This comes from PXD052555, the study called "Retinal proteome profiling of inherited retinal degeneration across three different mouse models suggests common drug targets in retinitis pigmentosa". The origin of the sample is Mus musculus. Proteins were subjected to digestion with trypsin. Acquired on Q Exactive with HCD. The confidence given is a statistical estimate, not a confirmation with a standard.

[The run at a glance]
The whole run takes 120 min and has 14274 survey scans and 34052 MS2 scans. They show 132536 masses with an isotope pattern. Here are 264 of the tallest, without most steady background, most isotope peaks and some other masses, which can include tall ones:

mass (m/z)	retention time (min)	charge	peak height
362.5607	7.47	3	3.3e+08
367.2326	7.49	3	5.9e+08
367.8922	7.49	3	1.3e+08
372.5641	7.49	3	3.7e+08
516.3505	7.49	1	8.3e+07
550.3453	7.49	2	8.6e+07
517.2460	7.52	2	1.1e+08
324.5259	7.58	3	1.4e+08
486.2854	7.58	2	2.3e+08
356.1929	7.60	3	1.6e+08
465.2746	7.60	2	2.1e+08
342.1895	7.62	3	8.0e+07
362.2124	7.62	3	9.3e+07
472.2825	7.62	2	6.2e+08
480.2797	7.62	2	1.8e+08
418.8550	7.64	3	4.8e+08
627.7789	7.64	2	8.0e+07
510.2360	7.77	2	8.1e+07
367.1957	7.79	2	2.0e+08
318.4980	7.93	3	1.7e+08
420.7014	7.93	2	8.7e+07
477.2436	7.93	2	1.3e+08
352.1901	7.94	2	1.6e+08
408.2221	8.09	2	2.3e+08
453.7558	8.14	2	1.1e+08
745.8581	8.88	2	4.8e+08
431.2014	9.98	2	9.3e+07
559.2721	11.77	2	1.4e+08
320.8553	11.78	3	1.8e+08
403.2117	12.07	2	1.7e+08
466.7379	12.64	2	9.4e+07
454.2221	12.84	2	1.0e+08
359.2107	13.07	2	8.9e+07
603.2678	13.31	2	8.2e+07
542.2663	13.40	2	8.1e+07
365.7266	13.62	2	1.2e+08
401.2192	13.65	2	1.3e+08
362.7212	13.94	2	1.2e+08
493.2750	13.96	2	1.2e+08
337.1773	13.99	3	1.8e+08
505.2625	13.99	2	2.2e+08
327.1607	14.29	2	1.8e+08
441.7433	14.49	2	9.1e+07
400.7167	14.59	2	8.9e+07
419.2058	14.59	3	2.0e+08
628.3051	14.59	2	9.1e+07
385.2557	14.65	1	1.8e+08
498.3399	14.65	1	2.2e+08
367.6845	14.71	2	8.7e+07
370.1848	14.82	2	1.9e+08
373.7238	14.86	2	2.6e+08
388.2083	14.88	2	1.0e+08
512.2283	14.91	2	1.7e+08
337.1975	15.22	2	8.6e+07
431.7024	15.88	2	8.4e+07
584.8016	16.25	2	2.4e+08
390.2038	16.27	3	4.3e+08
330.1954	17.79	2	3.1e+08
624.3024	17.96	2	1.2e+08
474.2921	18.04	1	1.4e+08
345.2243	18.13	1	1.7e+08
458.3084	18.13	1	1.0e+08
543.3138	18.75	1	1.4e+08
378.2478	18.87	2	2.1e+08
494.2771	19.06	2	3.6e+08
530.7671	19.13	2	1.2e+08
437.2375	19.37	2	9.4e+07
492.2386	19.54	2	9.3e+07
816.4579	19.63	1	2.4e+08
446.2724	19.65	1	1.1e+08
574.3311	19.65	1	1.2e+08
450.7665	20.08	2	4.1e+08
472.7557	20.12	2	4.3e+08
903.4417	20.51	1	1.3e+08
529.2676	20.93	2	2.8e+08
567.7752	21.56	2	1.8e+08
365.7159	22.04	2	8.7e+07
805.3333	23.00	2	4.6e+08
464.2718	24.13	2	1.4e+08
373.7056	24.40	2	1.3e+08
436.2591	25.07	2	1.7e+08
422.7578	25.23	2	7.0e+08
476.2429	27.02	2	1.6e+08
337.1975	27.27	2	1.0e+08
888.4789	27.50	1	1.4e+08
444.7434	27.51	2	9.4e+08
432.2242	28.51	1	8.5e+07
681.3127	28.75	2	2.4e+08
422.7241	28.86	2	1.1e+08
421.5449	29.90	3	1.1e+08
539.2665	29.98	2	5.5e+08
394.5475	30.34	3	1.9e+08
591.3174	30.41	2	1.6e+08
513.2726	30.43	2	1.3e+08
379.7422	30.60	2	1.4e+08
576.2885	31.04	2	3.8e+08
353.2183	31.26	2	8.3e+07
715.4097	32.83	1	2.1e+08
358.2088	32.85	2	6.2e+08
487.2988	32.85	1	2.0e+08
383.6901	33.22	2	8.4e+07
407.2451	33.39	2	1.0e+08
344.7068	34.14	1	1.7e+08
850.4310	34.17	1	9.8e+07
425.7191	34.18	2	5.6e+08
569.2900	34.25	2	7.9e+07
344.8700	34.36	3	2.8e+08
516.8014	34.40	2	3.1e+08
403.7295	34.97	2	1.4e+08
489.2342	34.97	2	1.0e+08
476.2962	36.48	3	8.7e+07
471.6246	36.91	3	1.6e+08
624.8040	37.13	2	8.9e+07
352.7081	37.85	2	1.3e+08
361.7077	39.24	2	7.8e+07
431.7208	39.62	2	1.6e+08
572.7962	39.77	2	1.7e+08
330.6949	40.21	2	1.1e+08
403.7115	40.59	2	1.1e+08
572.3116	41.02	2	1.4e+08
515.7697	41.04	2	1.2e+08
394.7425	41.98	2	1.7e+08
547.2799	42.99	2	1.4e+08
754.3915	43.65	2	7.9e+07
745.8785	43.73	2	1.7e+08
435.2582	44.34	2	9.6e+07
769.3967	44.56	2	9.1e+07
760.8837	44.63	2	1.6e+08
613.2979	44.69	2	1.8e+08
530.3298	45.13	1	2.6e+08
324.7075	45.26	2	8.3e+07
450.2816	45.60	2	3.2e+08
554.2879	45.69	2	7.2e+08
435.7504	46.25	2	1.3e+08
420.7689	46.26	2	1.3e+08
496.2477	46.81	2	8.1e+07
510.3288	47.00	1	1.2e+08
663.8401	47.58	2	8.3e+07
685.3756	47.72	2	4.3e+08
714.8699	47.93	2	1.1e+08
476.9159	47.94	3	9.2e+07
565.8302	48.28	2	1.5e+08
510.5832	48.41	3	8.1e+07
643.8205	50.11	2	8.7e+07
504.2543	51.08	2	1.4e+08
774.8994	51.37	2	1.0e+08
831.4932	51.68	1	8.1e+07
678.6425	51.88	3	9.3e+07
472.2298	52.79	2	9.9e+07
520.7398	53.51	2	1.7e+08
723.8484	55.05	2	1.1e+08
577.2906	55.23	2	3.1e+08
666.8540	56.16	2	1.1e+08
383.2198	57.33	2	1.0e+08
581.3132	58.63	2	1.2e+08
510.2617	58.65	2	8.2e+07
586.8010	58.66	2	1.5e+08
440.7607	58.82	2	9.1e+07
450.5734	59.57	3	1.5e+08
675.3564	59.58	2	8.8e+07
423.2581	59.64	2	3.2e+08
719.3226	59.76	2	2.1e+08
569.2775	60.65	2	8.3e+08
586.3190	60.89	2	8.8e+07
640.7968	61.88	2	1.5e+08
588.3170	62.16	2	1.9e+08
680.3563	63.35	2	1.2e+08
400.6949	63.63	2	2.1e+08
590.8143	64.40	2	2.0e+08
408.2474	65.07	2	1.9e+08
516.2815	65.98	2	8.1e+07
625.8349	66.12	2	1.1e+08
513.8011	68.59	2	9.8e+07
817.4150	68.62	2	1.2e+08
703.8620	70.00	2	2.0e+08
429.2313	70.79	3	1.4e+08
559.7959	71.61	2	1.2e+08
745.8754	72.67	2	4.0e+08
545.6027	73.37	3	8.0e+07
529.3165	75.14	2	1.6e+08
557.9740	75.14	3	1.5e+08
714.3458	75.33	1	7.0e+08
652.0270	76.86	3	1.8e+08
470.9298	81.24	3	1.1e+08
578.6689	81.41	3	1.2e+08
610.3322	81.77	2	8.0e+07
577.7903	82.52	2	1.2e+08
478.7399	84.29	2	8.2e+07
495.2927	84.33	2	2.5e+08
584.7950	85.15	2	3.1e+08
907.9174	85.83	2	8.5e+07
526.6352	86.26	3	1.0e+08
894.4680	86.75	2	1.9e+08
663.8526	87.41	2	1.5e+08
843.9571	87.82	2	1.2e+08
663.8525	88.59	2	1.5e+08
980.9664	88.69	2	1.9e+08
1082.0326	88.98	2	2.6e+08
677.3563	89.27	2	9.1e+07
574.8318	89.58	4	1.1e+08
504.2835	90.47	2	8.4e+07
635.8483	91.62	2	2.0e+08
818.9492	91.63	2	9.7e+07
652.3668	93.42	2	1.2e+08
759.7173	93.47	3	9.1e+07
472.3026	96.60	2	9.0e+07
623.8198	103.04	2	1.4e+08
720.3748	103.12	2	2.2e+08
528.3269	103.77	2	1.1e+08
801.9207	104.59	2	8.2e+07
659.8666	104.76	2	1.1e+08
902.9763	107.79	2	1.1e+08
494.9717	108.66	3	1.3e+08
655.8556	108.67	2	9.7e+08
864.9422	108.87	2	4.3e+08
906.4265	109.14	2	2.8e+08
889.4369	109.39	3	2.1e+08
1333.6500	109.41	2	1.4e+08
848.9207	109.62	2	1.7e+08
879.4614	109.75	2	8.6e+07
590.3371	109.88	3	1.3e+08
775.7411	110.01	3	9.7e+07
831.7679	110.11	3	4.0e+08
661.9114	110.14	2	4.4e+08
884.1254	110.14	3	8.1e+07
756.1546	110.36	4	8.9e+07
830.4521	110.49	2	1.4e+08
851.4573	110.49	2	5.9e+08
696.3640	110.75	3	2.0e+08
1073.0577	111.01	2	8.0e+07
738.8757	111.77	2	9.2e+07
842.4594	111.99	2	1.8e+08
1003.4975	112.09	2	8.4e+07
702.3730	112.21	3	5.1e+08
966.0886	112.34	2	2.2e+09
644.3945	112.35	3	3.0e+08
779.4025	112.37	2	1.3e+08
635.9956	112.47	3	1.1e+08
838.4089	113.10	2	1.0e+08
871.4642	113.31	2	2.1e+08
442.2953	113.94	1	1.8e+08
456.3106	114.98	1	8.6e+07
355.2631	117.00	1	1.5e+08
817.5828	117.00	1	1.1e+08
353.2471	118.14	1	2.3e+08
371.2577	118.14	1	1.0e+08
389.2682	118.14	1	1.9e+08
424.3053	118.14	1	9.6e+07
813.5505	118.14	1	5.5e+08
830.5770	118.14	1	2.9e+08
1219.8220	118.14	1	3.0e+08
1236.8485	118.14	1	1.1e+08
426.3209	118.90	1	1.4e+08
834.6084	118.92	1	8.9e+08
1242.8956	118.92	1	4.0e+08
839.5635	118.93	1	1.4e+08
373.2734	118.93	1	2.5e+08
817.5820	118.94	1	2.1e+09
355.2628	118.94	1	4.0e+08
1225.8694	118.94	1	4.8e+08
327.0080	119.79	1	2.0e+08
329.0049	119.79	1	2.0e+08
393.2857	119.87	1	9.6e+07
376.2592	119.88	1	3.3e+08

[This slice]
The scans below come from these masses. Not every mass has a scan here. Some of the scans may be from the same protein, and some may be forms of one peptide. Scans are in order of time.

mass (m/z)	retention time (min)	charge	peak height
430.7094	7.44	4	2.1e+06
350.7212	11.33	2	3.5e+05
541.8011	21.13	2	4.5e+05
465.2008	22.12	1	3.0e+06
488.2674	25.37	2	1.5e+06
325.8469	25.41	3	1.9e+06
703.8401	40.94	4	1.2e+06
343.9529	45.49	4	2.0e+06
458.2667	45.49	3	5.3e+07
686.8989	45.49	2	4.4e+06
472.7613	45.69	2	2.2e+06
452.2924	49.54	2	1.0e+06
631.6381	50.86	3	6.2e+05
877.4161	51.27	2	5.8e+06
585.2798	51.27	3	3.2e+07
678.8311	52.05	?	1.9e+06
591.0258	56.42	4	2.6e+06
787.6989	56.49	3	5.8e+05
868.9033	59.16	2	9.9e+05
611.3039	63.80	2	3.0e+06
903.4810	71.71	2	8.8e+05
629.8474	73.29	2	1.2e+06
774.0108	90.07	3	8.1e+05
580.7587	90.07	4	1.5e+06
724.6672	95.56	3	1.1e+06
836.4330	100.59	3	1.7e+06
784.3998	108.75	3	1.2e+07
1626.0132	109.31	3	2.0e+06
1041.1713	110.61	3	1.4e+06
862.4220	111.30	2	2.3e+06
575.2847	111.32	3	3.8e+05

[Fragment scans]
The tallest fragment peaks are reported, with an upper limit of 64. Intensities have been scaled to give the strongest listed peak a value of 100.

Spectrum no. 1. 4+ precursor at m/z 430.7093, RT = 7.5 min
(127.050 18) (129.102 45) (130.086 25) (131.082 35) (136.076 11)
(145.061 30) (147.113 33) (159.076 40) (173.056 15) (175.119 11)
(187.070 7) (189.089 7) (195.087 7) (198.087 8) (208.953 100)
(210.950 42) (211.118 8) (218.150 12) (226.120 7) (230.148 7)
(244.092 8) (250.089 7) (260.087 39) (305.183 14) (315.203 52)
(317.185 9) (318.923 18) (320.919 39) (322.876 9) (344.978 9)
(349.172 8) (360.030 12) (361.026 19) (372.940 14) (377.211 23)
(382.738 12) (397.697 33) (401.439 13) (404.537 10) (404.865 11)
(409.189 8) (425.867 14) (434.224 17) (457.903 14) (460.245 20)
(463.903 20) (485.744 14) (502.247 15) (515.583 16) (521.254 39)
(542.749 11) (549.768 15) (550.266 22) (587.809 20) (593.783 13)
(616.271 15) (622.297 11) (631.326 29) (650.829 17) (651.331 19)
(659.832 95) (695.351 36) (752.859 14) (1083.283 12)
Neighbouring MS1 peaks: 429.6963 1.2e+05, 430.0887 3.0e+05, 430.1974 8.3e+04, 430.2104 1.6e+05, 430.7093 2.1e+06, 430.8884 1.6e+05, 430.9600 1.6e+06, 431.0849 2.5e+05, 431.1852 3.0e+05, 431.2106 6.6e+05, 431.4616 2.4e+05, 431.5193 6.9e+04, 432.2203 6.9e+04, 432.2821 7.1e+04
Fragment assignments: y1+ +K 147.113; y2+ +A 218.150; y3+ +P 315.203; y11++ 587.809; y12++ +S 631.326; y13++ +G 659.832; y14++ +A 695.351; y14+++ 463.903; y15++ +D 752.859; y15+++ 502.247; y16+++ +G 521.254; y17+++ +S 550.266; b2+ +AS 159.076; y1-H2O+ 129.102; y1-NH3+ 130.086; y13-H2O++ 650.829; y13-NH3++ 651.331; b3-H2O+ 198.087; a2+ 131.082; internal GDA 244.092; internal SGD 260.087
Possible peptides: {"ASGDAGSGSRPHHSTPAK": 0.99}

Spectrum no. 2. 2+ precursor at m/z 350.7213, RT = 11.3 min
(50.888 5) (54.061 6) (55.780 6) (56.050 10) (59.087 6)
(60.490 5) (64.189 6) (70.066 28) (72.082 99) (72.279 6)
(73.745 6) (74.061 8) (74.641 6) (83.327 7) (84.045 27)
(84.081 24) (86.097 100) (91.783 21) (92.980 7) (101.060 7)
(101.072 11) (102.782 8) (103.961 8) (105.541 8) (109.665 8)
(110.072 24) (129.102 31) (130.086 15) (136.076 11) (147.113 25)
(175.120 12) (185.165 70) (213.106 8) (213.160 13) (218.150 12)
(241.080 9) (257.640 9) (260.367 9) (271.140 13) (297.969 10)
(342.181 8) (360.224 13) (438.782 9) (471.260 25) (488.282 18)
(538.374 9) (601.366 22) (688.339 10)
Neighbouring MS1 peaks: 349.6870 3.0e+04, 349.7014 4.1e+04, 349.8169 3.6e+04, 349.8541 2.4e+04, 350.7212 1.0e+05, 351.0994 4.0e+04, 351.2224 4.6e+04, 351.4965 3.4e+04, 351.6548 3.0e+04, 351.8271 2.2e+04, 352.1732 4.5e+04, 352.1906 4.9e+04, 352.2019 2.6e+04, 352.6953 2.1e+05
Fragment assignments: y1+ +K 147.113; y2+ +A 218.150; y4+ +AA 360.224; y5+ +Q 488.282; y6+ +L 601.366; b2+ +VL 213.160; y1-H2O+ 129.102; y1-NH3+ 130.086; y5-NH3+ 471.260; a2+ 185.165; internal QAA 271.140; imm. V 72.082; imm. Q-NH3 84.045; imm. K-NH3 84.081; imm. L/I 86.097; imm. Q 101.072
Possible peptides: {"VLQAAAK": 0.99}

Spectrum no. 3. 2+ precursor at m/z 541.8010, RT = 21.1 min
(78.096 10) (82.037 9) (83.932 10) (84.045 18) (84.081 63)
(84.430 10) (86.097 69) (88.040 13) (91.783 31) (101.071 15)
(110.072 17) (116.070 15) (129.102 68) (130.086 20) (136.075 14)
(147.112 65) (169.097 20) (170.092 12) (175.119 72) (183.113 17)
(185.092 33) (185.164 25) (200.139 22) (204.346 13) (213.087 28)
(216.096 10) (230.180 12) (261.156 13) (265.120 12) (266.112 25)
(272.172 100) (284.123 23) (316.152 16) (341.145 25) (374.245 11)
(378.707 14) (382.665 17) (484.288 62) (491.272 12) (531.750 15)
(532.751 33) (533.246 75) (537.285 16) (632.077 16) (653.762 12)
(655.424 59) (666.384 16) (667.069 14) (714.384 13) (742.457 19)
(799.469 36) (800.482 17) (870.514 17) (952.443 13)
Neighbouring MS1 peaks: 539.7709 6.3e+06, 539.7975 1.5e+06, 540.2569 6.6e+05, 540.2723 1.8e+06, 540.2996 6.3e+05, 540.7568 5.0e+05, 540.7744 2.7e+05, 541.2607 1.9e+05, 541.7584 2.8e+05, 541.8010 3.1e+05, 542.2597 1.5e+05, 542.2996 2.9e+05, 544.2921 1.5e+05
Fragment assignments: y1+ +K 147.112; y6+ 655.424; y7+ +S 742.457; y9+ +AG 870.514; y10++ +P 484.288; b2+ +DP 213.087; b3+ +A 284.123; b4+ +G 341.145; y1-H2O+ 129.102; y1-NH3+ 130.086; b3-H2O+ 266.112; a1+ 88.040; a2+ 185.092; internal AGS 216.096; imm. K-NH3 84.081; imm. L/I 86.097
Possible peptides: {"DPAGSPAALRK": 0.99}

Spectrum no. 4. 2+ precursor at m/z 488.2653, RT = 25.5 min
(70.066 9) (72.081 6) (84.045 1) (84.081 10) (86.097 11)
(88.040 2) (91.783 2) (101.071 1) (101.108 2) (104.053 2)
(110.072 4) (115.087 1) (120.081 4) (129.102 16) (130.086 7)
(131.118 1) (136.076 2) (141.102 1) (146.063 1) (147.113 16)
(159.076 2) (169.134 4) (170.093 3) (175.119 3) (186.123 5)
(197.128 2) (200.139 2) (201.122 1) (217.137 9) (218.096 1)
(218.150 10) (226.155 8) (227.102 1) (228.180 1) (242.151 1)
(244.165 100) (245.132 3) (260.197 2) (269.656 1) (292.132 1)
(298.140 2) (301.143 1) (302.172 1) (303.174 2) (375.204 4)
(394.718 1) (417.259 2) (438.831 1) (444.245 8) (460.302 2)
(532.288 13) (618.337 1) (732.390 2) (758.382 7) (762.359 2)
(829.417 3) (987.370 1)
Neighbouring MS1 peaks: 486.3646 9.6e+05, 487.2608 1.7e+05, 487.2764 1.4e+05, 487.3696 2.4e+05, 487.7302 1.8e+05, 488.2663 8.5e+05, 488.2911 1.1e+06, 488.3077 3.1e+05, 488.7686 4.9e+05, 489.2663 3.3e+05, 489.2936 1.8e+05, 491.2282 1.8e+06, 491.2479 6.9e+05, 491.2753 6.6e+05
Fragment assignments: y1+ +K 147.113; y2+ +A 218.150; y4+ +PE 444.245; b3+ +FLR 417.259; b4+ +D 532.288; b6+ +PE 758.382; b7+ +A 829.417; y1-H2O+ 129.102; y1-NH3+ 130.086; y2-H2O+ 200.139; y2-NH3+ 201.122; internal PEA 298.140; imm. P 70.066; imm. E-H2O 84.045; imm. K-NH3 84.081; imm. L/I 86.097; imm. D 88.040; imm. K 101.108; imm. F 120.081
Possible peptides: {"FLRDPEAK": 0.95}

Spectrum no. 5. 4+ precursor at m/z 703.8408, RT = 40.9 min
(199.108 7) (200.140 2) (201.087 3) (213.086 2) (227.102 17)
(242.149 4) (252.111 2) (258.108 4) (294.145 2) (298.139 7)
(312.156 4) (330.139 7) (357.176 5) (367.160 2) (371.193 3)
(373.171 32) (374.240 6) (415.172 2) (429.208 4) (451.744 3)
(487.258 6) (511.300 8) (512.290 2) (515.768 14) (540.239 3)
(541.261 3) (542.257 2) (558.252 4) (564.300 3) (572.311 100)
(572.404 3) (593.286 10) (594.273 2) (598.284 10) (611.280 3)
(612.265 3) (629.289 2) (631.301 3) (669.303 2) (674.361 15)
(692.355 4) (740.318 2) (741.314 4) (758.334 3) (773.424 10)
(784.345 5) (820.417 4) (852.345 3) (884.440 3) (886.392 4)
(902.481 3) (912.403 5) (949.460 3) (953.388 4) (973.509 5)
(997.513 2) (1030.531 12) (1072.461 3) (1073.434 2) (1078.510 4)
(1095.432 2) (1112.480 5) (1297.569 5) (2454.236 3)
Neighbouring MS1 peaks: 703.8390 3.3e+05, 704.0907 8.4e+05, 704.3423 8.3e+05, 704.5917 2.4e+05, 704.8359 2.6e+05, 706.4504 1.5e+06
Fragment assignments: none made
Possible peptides: unassigned

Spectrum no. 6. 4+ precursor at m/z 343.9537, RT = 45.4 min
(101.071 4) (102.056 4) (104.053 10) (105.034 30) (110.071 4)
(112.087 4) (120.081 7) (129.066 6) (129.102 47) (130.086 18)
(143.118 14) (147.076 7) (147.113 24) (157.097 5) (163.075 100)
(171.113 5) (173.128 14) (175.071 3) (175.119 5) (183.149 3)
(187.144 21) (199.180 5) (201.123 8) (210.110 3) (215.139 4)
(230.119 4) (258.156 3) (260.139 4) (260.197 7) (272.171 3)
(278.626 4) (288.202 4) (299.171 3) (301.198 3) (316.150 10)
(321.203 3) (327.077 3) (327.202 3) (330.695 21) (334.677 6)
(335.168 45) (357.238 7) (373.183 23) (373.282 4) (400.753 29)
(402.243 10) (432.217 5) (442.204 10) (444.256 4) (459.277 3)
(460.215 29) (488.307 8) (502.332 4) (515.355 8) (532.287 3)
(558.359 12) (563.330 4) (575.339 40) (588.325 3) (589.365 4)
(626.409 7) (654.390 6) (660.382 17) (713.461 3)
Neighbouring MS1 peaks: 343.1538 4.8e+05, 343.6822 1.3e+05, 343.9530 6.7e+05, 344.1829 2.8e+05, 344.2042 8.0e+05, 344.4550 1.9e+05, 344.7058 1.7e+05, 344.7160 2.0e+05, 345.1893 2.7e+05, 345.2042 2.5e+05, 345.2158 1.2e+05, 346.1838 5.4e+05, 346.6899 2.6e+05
Fragment assignments: y1+ +K 147.113; y2+ +I 260.197; y6+ 713.461; y6++ 357.238; y7++ +S 400.753; b2+ +RT 258.156; b3+ +D 373.183; b4+ +S 460.215; y1-H2O+ 129.102; y1-NH3+ 130.086; b4-H2O+ 442.204; a4+ 432.217; internal DSL 316.150; internal SSLR 444.256; imm. R-NH3 112.087
Possible peptides: {"RTDSLSSLRPIK": 0.99}

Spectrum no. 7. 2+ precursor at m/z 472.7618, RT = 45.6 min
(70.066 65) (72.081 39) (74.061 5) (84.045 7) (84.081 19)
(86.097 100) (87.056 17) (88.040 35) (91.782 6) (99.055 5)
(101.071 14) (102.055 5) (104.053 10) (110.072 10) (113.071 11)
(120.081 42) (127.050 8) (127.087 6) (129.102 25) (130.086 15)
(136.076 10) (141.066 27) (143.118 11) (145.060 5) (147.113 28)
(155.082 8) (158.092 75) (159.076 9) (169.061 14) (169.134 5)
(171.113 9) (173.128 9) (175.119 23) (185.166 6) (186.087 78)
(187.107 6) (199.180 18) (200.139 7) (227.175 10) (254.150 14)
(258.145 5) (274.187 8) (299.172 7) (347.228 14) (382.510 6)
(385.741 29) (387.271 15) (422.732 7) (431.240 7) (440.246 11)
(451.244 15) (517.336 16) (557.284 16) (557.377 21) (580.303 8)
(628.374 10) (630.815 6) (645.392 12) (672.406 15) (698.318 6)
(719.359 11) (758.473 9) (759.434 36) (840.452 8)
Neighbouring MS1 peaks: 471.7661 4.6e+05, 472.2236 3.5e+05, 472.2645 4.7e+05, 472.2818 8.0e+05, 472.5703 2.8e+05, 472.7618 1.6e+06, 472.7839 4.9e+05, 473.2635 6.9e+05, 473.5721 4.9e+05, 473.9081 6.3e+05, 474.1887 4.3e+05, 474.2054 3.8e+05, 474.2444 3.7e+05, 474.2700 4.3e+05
Fragment assignments: y1+ +R 175.119; y2+ +V 274.187; y3+ +L 387.271; y5+ +GL 557.377; y6+ +D 672.406; y7+ +S 759.434; b2+ +NA 186.087; b2-NH3+ 169.061; a1+ 87.056; a2+ 158.092; imm. V 72.081; imm. L/I 86.097; imm. D 88.040
Possible peptides: {"NASDGLLVR": 0.99}

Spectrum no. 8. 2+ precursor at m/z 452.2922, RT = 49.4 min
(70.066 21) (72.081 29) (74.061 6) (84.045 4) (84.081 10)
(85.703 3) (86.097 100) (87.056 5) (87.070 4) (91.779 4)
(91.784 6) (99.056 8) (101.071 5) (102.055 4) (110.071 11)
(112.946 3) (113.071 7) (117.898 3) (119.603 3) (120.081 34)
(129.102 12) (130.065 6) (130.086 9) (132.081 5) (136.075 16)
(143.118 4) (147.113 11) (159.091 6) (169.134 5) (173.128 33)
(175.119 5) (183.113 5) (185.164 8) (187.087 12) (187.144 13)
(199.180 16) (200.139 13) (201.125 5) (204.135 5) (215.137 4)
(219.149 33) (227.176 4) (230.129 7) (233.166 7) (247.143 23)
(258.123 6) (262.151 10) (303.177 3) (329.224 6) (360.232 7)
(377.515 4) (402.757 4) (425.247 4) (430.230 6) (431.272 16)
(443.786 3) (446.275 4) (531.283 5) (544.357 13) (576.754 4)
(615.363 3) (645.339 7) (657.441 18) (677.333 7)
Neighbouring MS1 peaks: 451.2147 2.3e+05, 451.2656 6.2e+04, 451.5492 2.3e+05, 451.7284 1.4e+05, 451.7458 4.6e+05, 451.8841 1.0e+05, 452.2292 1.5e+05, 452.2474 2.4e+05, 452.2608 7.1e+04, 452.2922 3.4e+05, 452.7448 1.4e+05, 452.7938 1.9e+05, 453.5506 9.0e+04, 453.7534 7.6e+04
Fragment assignments: y1+ +K 147.113; y4+ +AGR 431.272; y6+ +LL 657.441; y6++ 329.224; y7++ +F 402.757; b2+ +VF 247.143; b3+ +L 360.232; b5+ +LA 544.357; y1-H2O+ 129.102; y1-NH3+ 130.086; a2+ 219.149; prec-NH3++ 443.786; internal LL-CO 199.180; internal LL 227.176; imm. V 72.081; imm. K-NH3 84.081; imm. L/I 86.097; imm. F 120.081
Possible peptides: {"VFLLAGRK": 0.99}

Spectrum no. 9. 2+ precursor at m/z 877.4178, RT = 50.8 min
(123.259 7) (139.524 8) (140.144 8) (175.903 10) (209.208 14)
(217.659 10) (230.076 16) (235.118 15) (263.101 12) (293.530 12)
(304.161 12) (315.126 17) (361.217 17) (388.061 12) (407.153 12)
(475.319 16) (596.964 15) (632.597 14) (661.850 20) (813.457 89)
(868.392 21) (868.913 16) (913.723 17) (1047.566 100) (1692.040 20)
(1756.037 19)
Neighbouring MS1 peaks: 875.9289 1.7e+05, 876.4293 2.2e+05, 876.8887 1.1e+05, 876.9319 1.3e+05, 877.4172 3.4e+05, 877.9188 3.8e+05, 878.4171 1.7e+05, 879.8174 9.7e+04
Fragment assignments: y3+ +SVR 361.217; y7+ 813.457; y9+ +PH 1047.566; y12++ +FGA 661.850; b2+ +DN 230.076; internal PH 235.118; internal DF 263.101; internal SDFG 407.153
Possible peptides: {"DNSDFGAPHPQVQSVR": 0.90}

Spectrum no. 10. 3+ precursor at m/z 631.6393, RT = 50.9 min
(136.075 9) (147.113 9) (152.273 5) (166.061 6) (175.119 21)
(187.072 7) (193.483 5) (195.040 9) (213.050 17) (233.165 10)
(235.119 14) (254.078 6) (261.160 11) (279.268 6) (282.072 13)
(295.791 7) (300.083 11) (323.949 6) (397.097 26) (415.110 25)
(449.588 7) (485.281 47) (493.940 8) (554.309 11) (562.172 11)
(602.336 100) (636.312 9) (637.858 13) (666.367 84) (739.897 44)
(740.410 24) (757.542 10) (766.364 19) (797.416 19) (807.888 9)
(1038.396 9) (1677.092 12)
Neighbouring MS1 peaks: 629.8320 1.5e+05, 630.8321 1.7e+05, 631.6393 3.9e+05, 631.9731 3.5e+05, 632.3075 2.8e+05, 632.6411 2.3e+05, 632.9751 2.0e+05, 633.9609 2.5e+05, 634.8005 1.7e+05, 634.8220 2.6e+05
Fragment assignments: y1+ +R 175.119; y8++ 485.281; y10++ +PH 602.336; y11++ +A 637.858; y12++ +G 666.367; y13++ +F 739.897; y14++ +D 797.416; b2+ +DN[Ammonia-loss] 213.050; b3+ +S 300.083; b4+ +D 415.110; b5+ +F 562.172; b2-H2O+ 195.040; b3-H2O+ 282.072; b4-H2O+ 397.097; internal PH 235.119
Possible peptides: {"DN[Ammonia-loss]SDFGAPHPQVQSVRR": 0.75, "something else": 0.25}

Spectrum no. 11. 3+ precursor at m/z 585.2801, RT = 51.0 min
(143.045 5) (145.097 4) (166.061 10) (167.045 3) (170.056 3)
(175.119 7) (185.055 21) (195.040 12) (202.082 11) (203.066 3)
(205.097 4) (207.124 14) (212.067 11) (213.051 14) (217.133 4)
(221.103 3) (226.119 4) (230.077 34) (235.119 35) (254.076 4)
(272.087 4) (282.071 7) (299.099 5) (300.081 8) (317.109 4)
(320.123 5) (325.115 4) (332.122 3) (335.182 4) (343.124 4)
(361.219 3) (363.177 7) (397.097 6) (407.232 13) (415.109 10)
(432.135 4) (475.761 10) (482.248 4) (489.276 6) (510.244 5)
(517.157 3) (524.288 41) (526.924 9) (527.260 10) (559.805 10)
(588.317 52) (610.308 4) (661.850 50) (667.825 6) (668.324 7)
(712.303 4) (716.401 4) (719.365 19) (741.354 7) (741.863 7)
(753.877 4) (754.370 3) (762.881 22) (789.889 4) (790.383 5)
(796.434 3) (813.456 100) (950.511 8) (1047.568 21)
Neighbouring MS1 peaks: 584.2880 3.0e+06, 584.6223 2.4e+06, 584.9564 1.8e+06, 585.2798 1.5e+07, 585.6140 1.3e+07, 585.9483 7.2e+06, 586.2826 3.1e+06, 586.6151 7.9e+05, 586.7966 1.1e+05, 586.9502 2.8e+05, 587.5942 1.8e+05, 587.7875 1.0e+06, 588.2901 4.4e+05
Same neutral mass as scan 9, at another charge and at about the same time. The peaks in common include scan 9's b2+, y3+, y7+, y9+ and y12++.
Fragment assignments: y1+ +R 175.119; y3+ +SV 361.219; y4+ +Q 489.276; y6+ +QV 716.401; y7+ +P 813.456; y7++ 407.232; y8+ +H 950.511; y8++ 475.761; y9+ +P 1047.568; y9++ 524.288; y10++ +A 559.805; y11++ +G 588.317; y12++ +F 661.850; y13++ +D 719.365; y14++ +S 762.881; b2+ +DN 230.077; b3+ +S 317.109; b4+ +D 432.135; y7-NH3+ 796.434; y14-H2O++ 753.877; y14-NH3++ 754.370; b2-H2O+ 212.067; b2-NH3+ 213.051; b3-H2O+ 299.099; b3-NH3+ 300.081; b4-NH3+ 415.109; a2+ 202.082; internal SD-H2O 185.055; internal SD 203.066; internal FG 205.097; internal PH-CO 207.124; internal PQ 226.119; internal PH 235.119; internal DFG 320.123; internal HPQ 363.177
Possible peptides: {"DNSDFGAPHPQVQSVR": 0.99}

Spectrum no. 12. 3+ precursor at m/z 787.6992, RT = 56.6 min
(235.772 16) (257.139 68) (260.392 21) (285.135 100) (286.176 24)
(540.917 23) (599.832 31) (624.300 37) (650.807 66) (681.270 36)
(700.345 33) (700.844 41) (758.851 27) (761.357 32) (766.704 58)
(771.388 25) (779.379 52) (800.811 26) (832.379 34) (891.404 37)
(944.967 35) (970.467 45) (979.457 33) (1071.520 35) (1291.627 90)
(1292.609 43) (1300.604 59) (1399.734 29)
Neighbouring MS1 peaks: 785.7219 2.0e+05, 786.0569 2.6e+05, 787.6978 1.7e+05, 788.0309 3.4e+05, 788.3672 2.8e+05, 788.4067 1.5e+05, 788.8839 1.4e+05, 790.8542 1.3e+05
Fragment assignments: y5+ 624.300; y6+ +H 761.357; y11+ 1300.604; y11++ 650.807; y12++ +V 700.345; b17++ 979.457; y12++ isotope 700.844
Possible peptides: {"KM[Oxidation]EIVDDDVPSFHAHGYQEK": 0.90}

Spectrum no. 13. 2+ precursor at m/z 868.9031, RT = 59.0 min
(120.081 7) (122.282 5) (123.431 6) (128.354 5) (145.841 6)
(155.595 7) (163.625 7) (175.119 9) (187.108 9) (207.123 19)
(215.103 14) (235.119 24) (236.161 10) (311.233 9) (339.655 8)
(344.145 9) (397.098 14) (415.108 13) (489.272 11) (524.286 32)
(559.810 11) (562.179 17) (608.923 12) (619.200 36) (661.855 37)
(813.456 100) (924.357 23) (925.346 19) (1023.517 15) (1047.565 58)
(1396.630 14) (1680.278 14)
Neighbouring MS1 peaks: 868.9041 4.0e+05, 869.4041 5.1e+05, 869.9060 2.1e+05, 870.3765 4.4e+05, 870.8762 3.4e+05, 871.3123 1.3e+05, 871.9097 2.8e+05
Fragment assignments: y1+ +R 175.119; y4+ +QSV 489.272; y7+ +PQV 813.456; y9+ +PH 1047.565; y9++ 524.286; y10++ +A 559.810; y12++ +FG 661.855; b4+ 415.108; b5+ +F 562.179; b6+ +G 619.200; b9+ +APH 924.357; b4-H2O+ 397.098; internal SV 187.108; internal PH-CO 207.123; internal PH 235.119; imm. F 120.081
Possible peptides: {"DN[Ammonia-loss]SDFGAPHPQVQSVR": 0.35, "something else": 0.65}

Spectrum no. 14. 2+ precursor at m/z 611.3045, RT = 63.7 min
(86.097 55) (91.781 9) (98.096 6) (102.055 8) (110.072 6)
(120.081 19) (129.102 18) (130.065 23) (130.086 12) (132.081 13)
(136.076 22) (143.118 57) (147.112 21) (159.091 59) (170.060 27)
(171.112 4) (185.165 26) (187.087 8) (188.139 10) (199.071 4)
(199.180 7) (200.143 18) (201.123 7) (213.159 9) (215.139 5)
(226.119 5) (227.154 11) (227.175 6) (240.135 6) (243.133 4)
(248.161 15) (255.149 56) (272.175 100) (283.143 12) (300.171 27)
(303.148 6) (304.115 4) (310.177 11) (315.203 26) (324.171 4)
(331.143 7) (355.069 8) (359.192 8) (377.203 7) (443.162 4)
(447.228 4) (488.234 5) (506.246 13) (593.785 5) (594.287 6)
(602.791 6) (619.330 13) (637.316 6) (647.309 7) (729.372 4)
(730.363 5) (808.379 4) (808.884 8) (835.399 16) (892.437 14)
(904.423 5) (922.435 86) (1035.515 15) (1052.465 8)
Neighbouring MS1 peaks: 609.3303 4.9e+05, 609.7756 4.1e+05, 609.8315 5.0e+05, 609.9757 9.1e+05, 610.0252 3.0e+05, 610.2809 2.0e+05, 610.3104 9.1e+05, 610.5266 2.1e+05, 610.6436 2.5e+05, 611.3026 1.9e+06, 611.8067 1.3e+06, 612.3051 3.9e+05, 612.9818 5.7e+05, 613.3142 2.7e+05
Fragment assignments: y1+ +K 147.112; y2+ +T 248.161; y3+ +E 377.203; y4+ +E 506.246; y5+ +I 619.330; y7+ +SE 835.399; y8+ +S 922.435; y9+ +L 1035.515; b2+ +WL 300.171; y1-H2O+ 129.102; y1-NH3+ 130.086; y3-H2O+ 359.192; y4-H2O+ 488.234; y6-H2O+ 730.363; y8-H2O+ 904.423; a2+ 272.175; prec-NH3++ 602.791; internal LS 201.123; internal EI-CO 215.139; internal EI 243.133; internal SSE 304.115; imm. L/I 86.097; imm. E 102.055; imm. W 159.091
Possible peptides: {"WLSSEIEETK": 0.99}

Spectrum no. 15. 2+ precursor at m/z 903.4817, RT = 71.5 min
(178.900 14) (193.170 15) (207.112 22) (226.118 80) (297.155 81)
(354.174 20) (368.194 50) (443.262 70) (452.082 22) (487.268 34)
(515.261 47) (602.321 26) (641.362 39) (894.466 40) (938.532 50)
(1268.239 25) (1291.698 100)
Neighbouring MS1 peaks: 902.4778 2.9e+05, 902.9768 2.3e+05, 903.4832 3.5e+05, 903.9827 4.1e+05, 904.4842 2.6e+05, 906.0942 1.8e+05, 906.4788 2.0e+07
Fragment assignments: y4+ 443.262; y6+ +PT 641.362; y9+ +PSL 938.532; y12+ +PQQ 1291.698; b2+ +PQ 226.118; b3+ +A 297.155; b4+ +A 368.194; b5+ +F 515.261; a5+ 487.268; prec-H2O++ 894.466; internal PQQ 354.174
Possible peptides: {"PQAAFPQQPSLPTPAQK": 0.90}

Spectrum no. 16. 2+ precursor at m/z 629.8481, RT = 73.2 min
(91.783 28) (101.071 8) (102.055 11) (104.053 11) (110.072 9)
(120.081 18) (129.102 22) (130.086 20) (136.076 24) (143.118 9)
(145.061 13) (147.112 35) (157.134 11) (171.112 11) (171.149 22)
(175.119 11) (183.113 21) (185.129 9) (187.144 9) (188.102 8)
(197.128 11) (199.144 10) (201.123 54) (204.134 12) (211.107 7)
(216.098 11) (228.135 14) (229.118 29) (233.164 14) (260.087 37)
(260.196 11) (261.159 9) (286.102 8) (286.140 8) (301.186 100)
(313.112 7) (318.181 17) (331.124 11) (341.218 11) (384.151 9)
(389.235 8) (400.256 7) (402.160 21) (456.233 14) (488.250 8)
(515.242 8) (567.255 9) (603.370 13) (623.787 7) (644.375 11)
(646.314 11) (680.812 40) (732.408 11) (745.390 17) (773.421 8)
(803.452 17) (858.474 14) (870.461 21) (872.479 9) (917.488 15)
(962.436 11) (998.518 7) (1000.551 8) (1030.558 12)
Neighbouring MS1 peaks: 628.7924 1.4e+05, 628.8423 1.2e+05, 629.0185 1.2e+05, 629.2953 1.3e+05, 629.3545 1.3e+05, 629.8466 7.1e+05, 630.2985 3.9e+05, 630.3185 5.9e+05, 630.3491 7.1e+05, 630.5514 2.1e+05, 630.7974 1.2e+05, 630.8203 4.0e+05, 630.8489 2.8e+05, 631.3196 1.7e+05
Fragment assignments: y1+ +K 147.112; y2+ +I 260.196; y3+ +E 389.235; y5+ +TI 603.370; y6+ +E 732.408; y7+ +A 803.452; y8+ +N 917.488; y9+ +L 1030.558; b2+ +EV 229.118; b8+ 870.461; y1-H2O+ 129.102; y1-NH3+ 130.086; b2-H2O+ 211.107; a1+ 102.055; a2+ 201.123
Possible peptides: {"EVLNAETIEIK": 0.99}

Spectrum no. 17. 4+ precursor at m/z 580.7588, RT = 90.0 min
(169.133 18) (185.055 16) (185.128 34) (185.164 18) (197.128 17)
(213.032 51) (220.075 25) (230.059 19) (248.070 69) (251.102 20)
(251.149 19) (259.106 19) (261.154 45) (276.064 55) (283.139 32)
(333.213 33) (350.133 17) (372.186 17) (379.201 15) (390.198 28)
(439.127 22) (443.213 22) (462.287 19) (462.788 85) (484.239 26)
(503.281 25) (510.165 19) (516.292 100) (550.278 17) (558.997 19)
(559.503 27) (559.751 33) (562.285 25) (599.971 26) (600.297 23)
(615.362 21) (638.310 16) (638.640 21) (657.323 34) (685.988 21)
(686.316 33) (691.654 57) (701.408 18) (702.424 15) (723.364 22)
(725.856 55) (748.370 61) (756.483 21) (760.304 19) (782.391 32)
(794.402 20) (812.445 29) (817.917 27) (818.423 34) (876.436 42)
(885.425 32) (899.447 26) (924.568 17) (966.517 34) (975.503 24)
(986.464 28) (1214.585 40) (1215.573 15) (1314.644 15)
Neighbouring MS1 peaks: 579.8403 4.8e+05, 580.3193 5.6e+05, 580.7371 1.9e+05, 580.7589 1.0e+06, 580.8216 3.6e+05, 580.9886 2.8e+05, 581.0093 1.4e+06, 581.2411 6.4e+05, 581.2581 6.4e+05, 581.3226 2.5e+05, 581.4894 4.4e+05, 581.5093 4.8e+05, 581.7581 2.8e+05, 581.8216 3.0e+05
Fragment assignments: y3+ +SVK 333.213; y5+ +ND 562.285; y6+ +W 748.370; y7+ +H 885.425; y7++ 443.213; y8+ +T 986.464; y9++ +I 550.278; y10+ +D 1214.585; y11++ +V 657.323; y12++ +H 725.856; y12+++ 484.239; y13++ +L 782.391; y14++ +A 817.917; y15++ +Y 899.447; y15+++ 599.971; y16+++ +D 638.310; y17+++ +C[Carbamidomethyl] 691.654; y18++++ +C[Carbamidomethyl] 558.997; b2+ +SC[Carbamidomethyl] 248.070; b2-H2O+ 230.059; a2+ 220.075; internal DYA 350.133; internal C[Carbamidomethyl]DY 439.127; internal C[Carbamidomethyl]DYA 510.165; y16+++ isotope 638.640; y14++ isotope 818.423
Possible peptides: {"SC[Carbamidomethyl]C[Carbamidomethyl]DYALHVDITHWNDSVK": 0.99}

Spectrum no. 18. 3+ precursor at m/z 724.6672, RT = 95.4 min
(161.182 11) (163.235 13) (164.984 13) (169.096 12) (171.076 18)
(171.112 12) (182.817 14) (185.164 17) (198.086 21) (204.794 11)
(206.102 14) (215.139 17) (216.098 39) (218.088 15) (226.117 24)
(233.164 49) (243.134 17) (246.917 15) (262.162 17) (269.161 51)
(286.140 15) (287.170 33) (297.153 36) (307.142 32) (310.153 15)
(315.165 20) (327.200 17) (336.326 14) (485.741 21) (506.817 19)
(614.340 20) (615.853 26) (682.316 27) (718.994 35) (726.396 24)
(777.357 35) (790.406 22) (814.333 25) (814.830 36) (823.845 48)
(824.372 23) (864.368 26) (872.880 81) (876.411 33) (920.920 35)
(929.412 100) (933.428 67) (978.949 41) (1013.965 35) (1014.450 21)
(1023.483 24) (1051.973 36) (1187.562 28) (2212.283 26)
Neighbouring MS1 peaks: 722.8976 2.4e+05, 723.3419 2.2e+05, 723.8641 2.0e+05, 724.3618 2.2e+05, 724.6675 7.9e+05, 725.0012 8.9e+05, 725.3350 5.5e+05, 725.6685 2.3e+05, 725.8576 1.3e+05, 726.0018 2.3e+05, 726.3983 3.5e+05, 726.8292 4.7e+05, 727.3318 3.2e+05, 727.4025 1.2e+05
Fragment assignments: y2+ +C[Carbamidomethyl]K 307.142; y15++ 872.880; y16++ +L 929.412; y17++ +V 978.949; b3+ +AGS 216.098; b4+ +V 315.165; y14-H2O++ 814.333; y14-NH3++ 814.830; b3-H2O+ 198.086; b4-H2O+ 297.153; a4+ 287.170; prec-NH3+++ 718.994; internal AGP 226.117
Possible peptides: {"AGSVLVQAGPWVGYEQANC[Carbamidomethyl]K, carrying a calcium ion in place of two protons (+37.947 Da) at an undetermined site": 0.40, "something else": 0.60}

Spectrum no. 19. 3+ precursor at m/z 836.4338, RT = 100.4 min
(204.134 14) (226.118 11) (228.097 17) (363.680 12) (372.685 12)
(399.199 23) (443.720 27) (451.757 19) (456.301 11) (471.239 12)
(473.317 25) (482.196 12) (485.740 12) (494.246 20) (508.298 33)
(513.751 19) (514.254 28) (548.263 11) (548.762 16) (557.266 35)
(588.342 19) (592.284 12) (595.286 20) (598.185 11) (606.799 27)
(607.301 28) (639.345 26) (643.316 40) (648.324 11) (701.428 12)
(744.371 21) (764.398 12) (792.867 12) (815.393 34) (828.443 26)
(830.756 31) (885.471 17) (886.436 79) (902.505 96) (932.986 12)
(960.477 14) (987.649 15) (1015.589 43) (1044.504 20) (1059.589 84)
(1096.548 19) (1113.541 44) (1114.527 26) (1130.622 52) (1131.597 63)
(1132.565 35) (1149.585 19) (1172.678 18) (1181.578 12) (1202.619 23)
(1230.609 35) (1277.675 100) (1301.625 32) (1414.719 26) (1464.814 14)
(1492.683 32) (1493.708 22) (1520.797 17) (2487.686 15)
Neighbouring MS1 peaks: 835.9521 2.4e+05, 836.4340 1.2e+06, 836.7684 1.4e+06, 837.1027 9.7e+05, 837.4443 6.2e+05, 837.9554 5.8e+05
Fragment assignments: y2+ +GK 204.134; y4+ +RL 473.317; y5+ +D 588.342; y6+ +L 701.428; y8+ +SN 902.505; y8++ 451.757; y9+ +I 1015.589; y9++ 508.298; y10+ +D 1130.622; y11+ +F 1277.675; y11++ 639.345; y14+ +GSV 1520.797; y18++ 932.986; b7+ 643.316; b8+ +T 744.371; b8++ 372.685; b9+ +A 815.393; b10+ +A 886.436; b10++ 443.720; b11++ +T 494.246; b12+ +G 1044.504; b14+ +SV 1230.609; b16+ +FD 1492.683; b20++ 960.477; y8-NH3+ 885.471; b8-H2O++ 363.680; b9-H2O++ 399.199; b11-NH3++ 485.740; b12-H2O++ 513.751; b13-H2O+ 1113.541; b13-NH3+ 1114.527; b13-H2O++ 557.266; b14-H2O++ 606.799; b14-NH3++ 607.301; a14+ 1202.619; prec-NH3+++ 830.756
Possible peptides: {"RGTGGVDTAATGSVFDISNLDRLGK": 0.99}

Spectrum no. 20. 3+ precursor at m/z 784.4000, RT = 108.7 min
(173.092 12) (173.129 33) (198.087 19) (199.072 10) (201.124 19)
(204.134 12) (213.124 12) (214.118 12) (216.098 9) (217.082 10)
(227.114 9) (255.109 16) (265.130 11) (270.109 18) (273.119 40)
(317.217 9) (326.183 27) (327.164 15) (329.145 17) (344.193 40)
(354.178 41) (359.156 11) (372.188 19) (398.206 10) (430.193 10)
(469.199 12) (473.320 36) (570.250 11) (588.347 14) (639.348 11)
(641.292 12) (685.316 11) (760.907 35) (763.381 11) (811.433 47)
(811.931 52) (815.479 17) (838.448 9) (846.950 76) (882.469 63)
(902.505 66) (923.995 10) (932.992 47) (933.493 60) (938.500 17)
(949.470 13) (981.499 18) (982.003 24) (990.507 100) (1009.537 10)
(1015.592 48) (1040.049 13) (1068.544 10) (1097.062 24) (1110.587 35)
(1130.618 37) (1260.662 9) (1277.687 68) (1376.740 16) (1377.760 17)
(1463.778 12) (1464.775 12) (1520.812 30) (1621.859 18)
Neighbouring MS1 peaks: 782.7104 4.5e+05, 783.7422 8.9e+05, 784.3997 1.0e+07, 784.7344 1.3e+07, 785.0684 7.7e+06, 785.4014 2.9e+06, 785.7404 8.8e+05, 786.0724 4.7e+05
Relative to scan 19, this peptide measures about 156.10 Da lighter. Recurring here: that scan's y5+, y8+, y9+, y10+, y11+, y11++, y14+ and y18++.
Fragment assignments: y2+ +GK 204.134; y3+ +L 317.217; y4+ +R 473.320; y5+ +D 588.347; y7+ +NL 815.479; y8+ +S 902.505; y9+ +I 1015.592; y10+ +D 1130.618; y11+ +F 1277.687; y11++ 639.348; y13+ +SV 1463.778; y14+ +G 1520.812; y14++ 760.907; y15+ +T 1621.859; y15++ 811.433; y16++ +A 846.950; y17++ +A 882.469; y18++ +T 932.992; y19++ +D 990.507; y20++ +V 1040.049; y21++ +G 1068.544; y22++ +G 1097.062; b3+ +GTG 216.098; b4+ +G 273.119; b5+ +V 372.188; y11-NH3+ 1260.662; y18-H2O++ 923.995; y19-H2O++ 981.499; b3-H2O+ 198.087; b4-H2O+ 255.109; b5-H2O+ 354.178; b7-H2O+ 570.250; b8-H2O+ 641.292; a5+ 344.193; internal TA 173.092; internal IS-CO 173.129; internal DT-H2O 199.072; internal IS 201.124; internal GGV 214.118; internal DT 217.082; internal GGVD 329.145; internal DTAA 359.156; internal DISN 430.193; y15++ isotope 811.931; y18++ isotope 933.493; y19-H2O++ isotope 982.003; y13+ isotope 1464.775
Possible peptides: {"GTGGVDTAATGSVFDISNLDRLGK": 0.99}

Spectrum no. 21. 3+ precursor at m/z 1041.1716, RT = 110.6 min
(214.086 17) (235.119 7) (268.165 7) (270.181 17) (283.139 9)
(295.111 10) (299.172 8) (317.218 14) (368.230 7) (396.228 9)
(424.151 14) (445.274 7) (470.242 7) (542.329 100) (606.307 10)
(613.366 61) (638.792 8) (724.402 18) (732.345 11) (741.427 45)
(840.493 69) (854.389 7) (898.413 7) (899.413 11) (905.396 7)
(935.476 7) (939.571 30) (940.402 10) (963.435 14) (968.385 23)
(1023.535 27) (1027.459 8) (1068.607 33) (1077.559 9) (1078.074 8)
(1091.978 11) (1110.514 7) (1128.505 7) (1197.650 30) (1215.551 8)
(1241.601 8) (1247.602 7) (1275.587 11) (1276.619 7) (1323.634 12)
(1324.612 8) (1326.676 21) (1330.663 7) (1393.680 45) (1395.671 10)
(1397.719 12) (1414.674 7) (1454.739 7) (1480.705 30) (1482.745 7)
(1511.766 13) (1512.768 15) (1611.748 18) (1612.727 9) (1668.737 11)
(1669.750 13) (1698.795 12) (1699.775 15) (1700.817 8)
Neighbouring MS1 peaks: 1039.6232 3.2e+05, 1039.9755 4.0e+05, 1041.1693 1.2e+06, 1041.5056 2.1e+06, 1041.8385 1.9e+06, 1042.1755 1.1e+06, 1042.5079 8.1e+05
Fragment assignments: y3+ +GIK 317.218; y4+ +Q 445.274; y5+ +P 542.329; y6+ +A 613.366; y7+ +Q 741.427; y8+ +V 840.493; y9+ +V 939.571; y10+ +E 1068.607; y11+ +E 1197.650; y12+ +E 1326.676; y13+ +A 1397.719; y14+ +G 1454.739; y15+ +G 1511.766; y21++ 1077.559; b2+ +FM[Oxidation] 295.111; b3+ +E 424.151; b7+ 968.385; b10+ +PPL 1275.587; b12++ +ST 732.345; b16++ 898.413; b18++ +EE 1027.459; b19++ +E 1091.978; y7-NH3+ 724.402; a7+ 940.402; internal PH 235.119; internal PQG 283.139; internal VQA 299.172; y15+ isotope 1512.768
Possible peptides: {"FM[Oxidation]EYPHFPPLSTFGGAEEEVVQAPQGIK": 0.99}

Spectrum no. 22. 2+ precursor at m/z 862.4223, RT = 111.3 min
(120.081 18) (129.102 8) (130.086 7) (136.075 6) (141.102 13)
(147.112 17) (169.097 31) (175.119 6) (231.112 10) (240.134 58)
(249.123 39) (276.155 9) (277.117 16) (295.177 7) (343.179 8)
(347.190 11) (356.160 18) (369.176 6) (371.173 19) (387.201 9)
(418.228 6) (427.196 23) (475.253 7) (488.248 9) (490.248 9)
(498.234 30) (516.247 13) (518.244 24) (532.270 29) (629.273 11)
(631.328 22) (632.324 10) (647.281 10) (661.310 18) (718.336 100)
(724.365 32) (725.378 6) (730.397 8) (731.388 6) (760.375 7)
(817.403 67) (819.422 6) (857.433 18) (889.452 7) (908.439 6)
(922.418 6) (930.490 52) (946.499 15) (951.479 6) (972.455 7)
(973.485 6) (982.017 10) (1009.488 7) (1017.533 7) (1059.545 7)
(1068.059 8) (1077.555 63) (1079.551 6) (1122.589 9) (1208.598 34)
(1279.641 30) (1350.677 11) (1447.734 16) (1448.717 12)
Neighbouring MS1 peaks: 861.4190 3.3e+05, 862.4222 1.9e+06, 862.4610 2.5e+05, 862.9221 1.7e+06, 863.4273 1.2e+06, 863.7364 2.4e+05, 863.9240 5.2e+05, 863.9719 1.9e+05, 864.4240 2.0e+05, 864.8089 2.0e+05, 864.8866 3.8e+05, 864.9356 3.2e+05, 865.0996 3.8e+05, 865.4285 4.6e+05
Fragment assignments: y1+ +K 147.112; y2+ +E 276.155; y3+ +A 347.190; y4+ +A 418.228; y5+ +G 475.253; y6+ +G 532.270; y7+ +E 661.310; y8+ +G 718.336; y9+ +V 817.403; y10+ +L 930.490; y11+ +F 1077.555; y12+ +M 1208.598; y13+ +A 1279.641; y14+ +A 1350.677; y15+ +P 1447.734; y15++ 724.365; b2+ +EF 277.117; b5+ +PAA 516.247; b6+ +M 647.281; y1-H2O+ 129.102; y1-NH3+ 130.086; y11-H2O+ 1059.545; b3-H2O+ 356.160; b4-H2O+ 427.196; b5-H2O+ 498.234; b6-H2O+ 629.273; a2+ 249.123; a5+ 488.248; internal PA-CO 141.102; internal PA 169.097; internal PAA 240.134; internal PAAM 371.173; internal FPAA 387.201; internal PAAMF 518.244; internal PAAMFL 631.328; imm. F 120.081
Possible peptides: {"EFPAAMFLVGEGGAAEK": 0.99}

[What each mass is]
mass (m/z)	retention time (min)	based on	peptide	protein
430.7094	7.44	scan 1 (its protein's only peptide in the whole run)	ASGDAGSGSRPHHSTPAK	Gtf3c1 (rests on one peptide)
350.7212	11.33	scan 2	VLQAAAK	Atp6v0a1
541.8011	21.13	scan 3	DPAGSPAALRK	Tulp1
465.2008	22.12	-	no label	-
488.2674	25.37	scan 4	FLRDPEAK	Tulp1
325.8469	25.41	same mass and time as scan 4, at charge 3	FLRDPEAK	Tulp1
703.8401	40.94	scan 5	no label	-
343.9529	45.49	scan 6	RTDSLSSLRPIK	Crybb2
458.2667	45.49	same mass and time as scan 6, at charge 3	RTDSLSSLRPIK	Crybb2
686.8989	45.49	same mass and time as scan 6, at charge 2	RTDSLSSLRPIK	Crybb2
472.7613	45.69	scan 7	NASDGLLVR	Tulp1
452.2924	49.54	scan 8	VFLLAGRK	Tulp1 (or a close relative)
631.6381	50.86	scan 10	DN[Ammonia-loss]SDFGAPHPQVQSVRR (uncertain)	Crybb2, if the peptide is right
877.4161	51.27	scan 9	DNSDFGAPHPQVQSVR	Crybb2
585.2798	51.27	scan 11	DNSDFGAPHPQVQSVR	Crybb2
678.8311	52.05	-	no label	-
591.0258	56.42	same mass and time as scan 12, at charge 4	KM[Oxidation]EIVDDDVPSFHAHGYQEK	Crybb2
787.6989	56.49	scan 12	KM[Oxidation]EIVDDDVPSFHAHGYQEK	Crybb2
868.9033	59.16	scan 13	DN[Ammonia-loss]SDFGAPHPQVQSVR (only a guess)	Crybb2, if the peptide is right
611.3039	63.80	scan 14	WLSSEIEETK	Ndufa9
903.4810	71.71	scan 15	PQAAFPQQPSLPTPAQK	Synj1
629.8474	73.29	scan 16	EVLNAETIEIK	Ncam2
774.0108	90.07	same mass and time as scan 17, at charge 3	SC[Carbamidomethyl]C[Carbamidomethyl]DYALHVDITHWNDSVK	Dpysl3
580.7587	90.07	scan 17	SC[Carbamidomethyl]C[Carbamidomethyl]DYALHVDITHWNDSVK	Dpysl3
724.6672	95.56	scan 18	AGSVLVQAGPWVGYEQANC[Carbamidomethyl]K + a calcium ion in place of two protons (+37.947 Da) (site open) (only a guess)	Crybb2, if the peptide is right
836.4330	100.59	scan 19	RGTGGVDTAATGSVFDISNLDRLGK	Ckmt1
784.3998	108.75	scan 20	GTGGVDTAATGSVFDISNLDRLGK	Ckmt1
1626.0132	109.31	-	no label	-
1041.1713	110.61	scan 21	FM[Oxidation]EYPHFPPLSTFGGAEEEVVQAPQGIK	Lbhd1
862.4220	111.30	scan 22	EFPAAMFLVGEGGAAEK	Tulp1
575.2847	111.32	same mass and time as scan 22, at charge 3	EFPAAMFLVGEGGAAEK	Tulp1

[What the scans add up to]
- Scans 3, 4, 7, 8 and 22: 5 peptides of Tubby-related protein 1 (Tulp1, Q9Z273). These scans cover residues 86-93, 202-229, 335-342 and 442-450 of its 543 residues. 1 of the peptides could also come from a close relative.
- Scans 6, 9, 11 and 12: 3 peptides of Beta-crystallin B2 (Crybb2, P62696). These scans cover residues 90-101, 121-140 and 173-188 of its 205 residues. Scans 10, 13 and 18 may belong here too.
- Scans 19 and 20: 2 peptides of Creatine kinase U-type, mitochondrial (Ckmt1, P30275). These scans cover residues 354-378 of its 418 residues.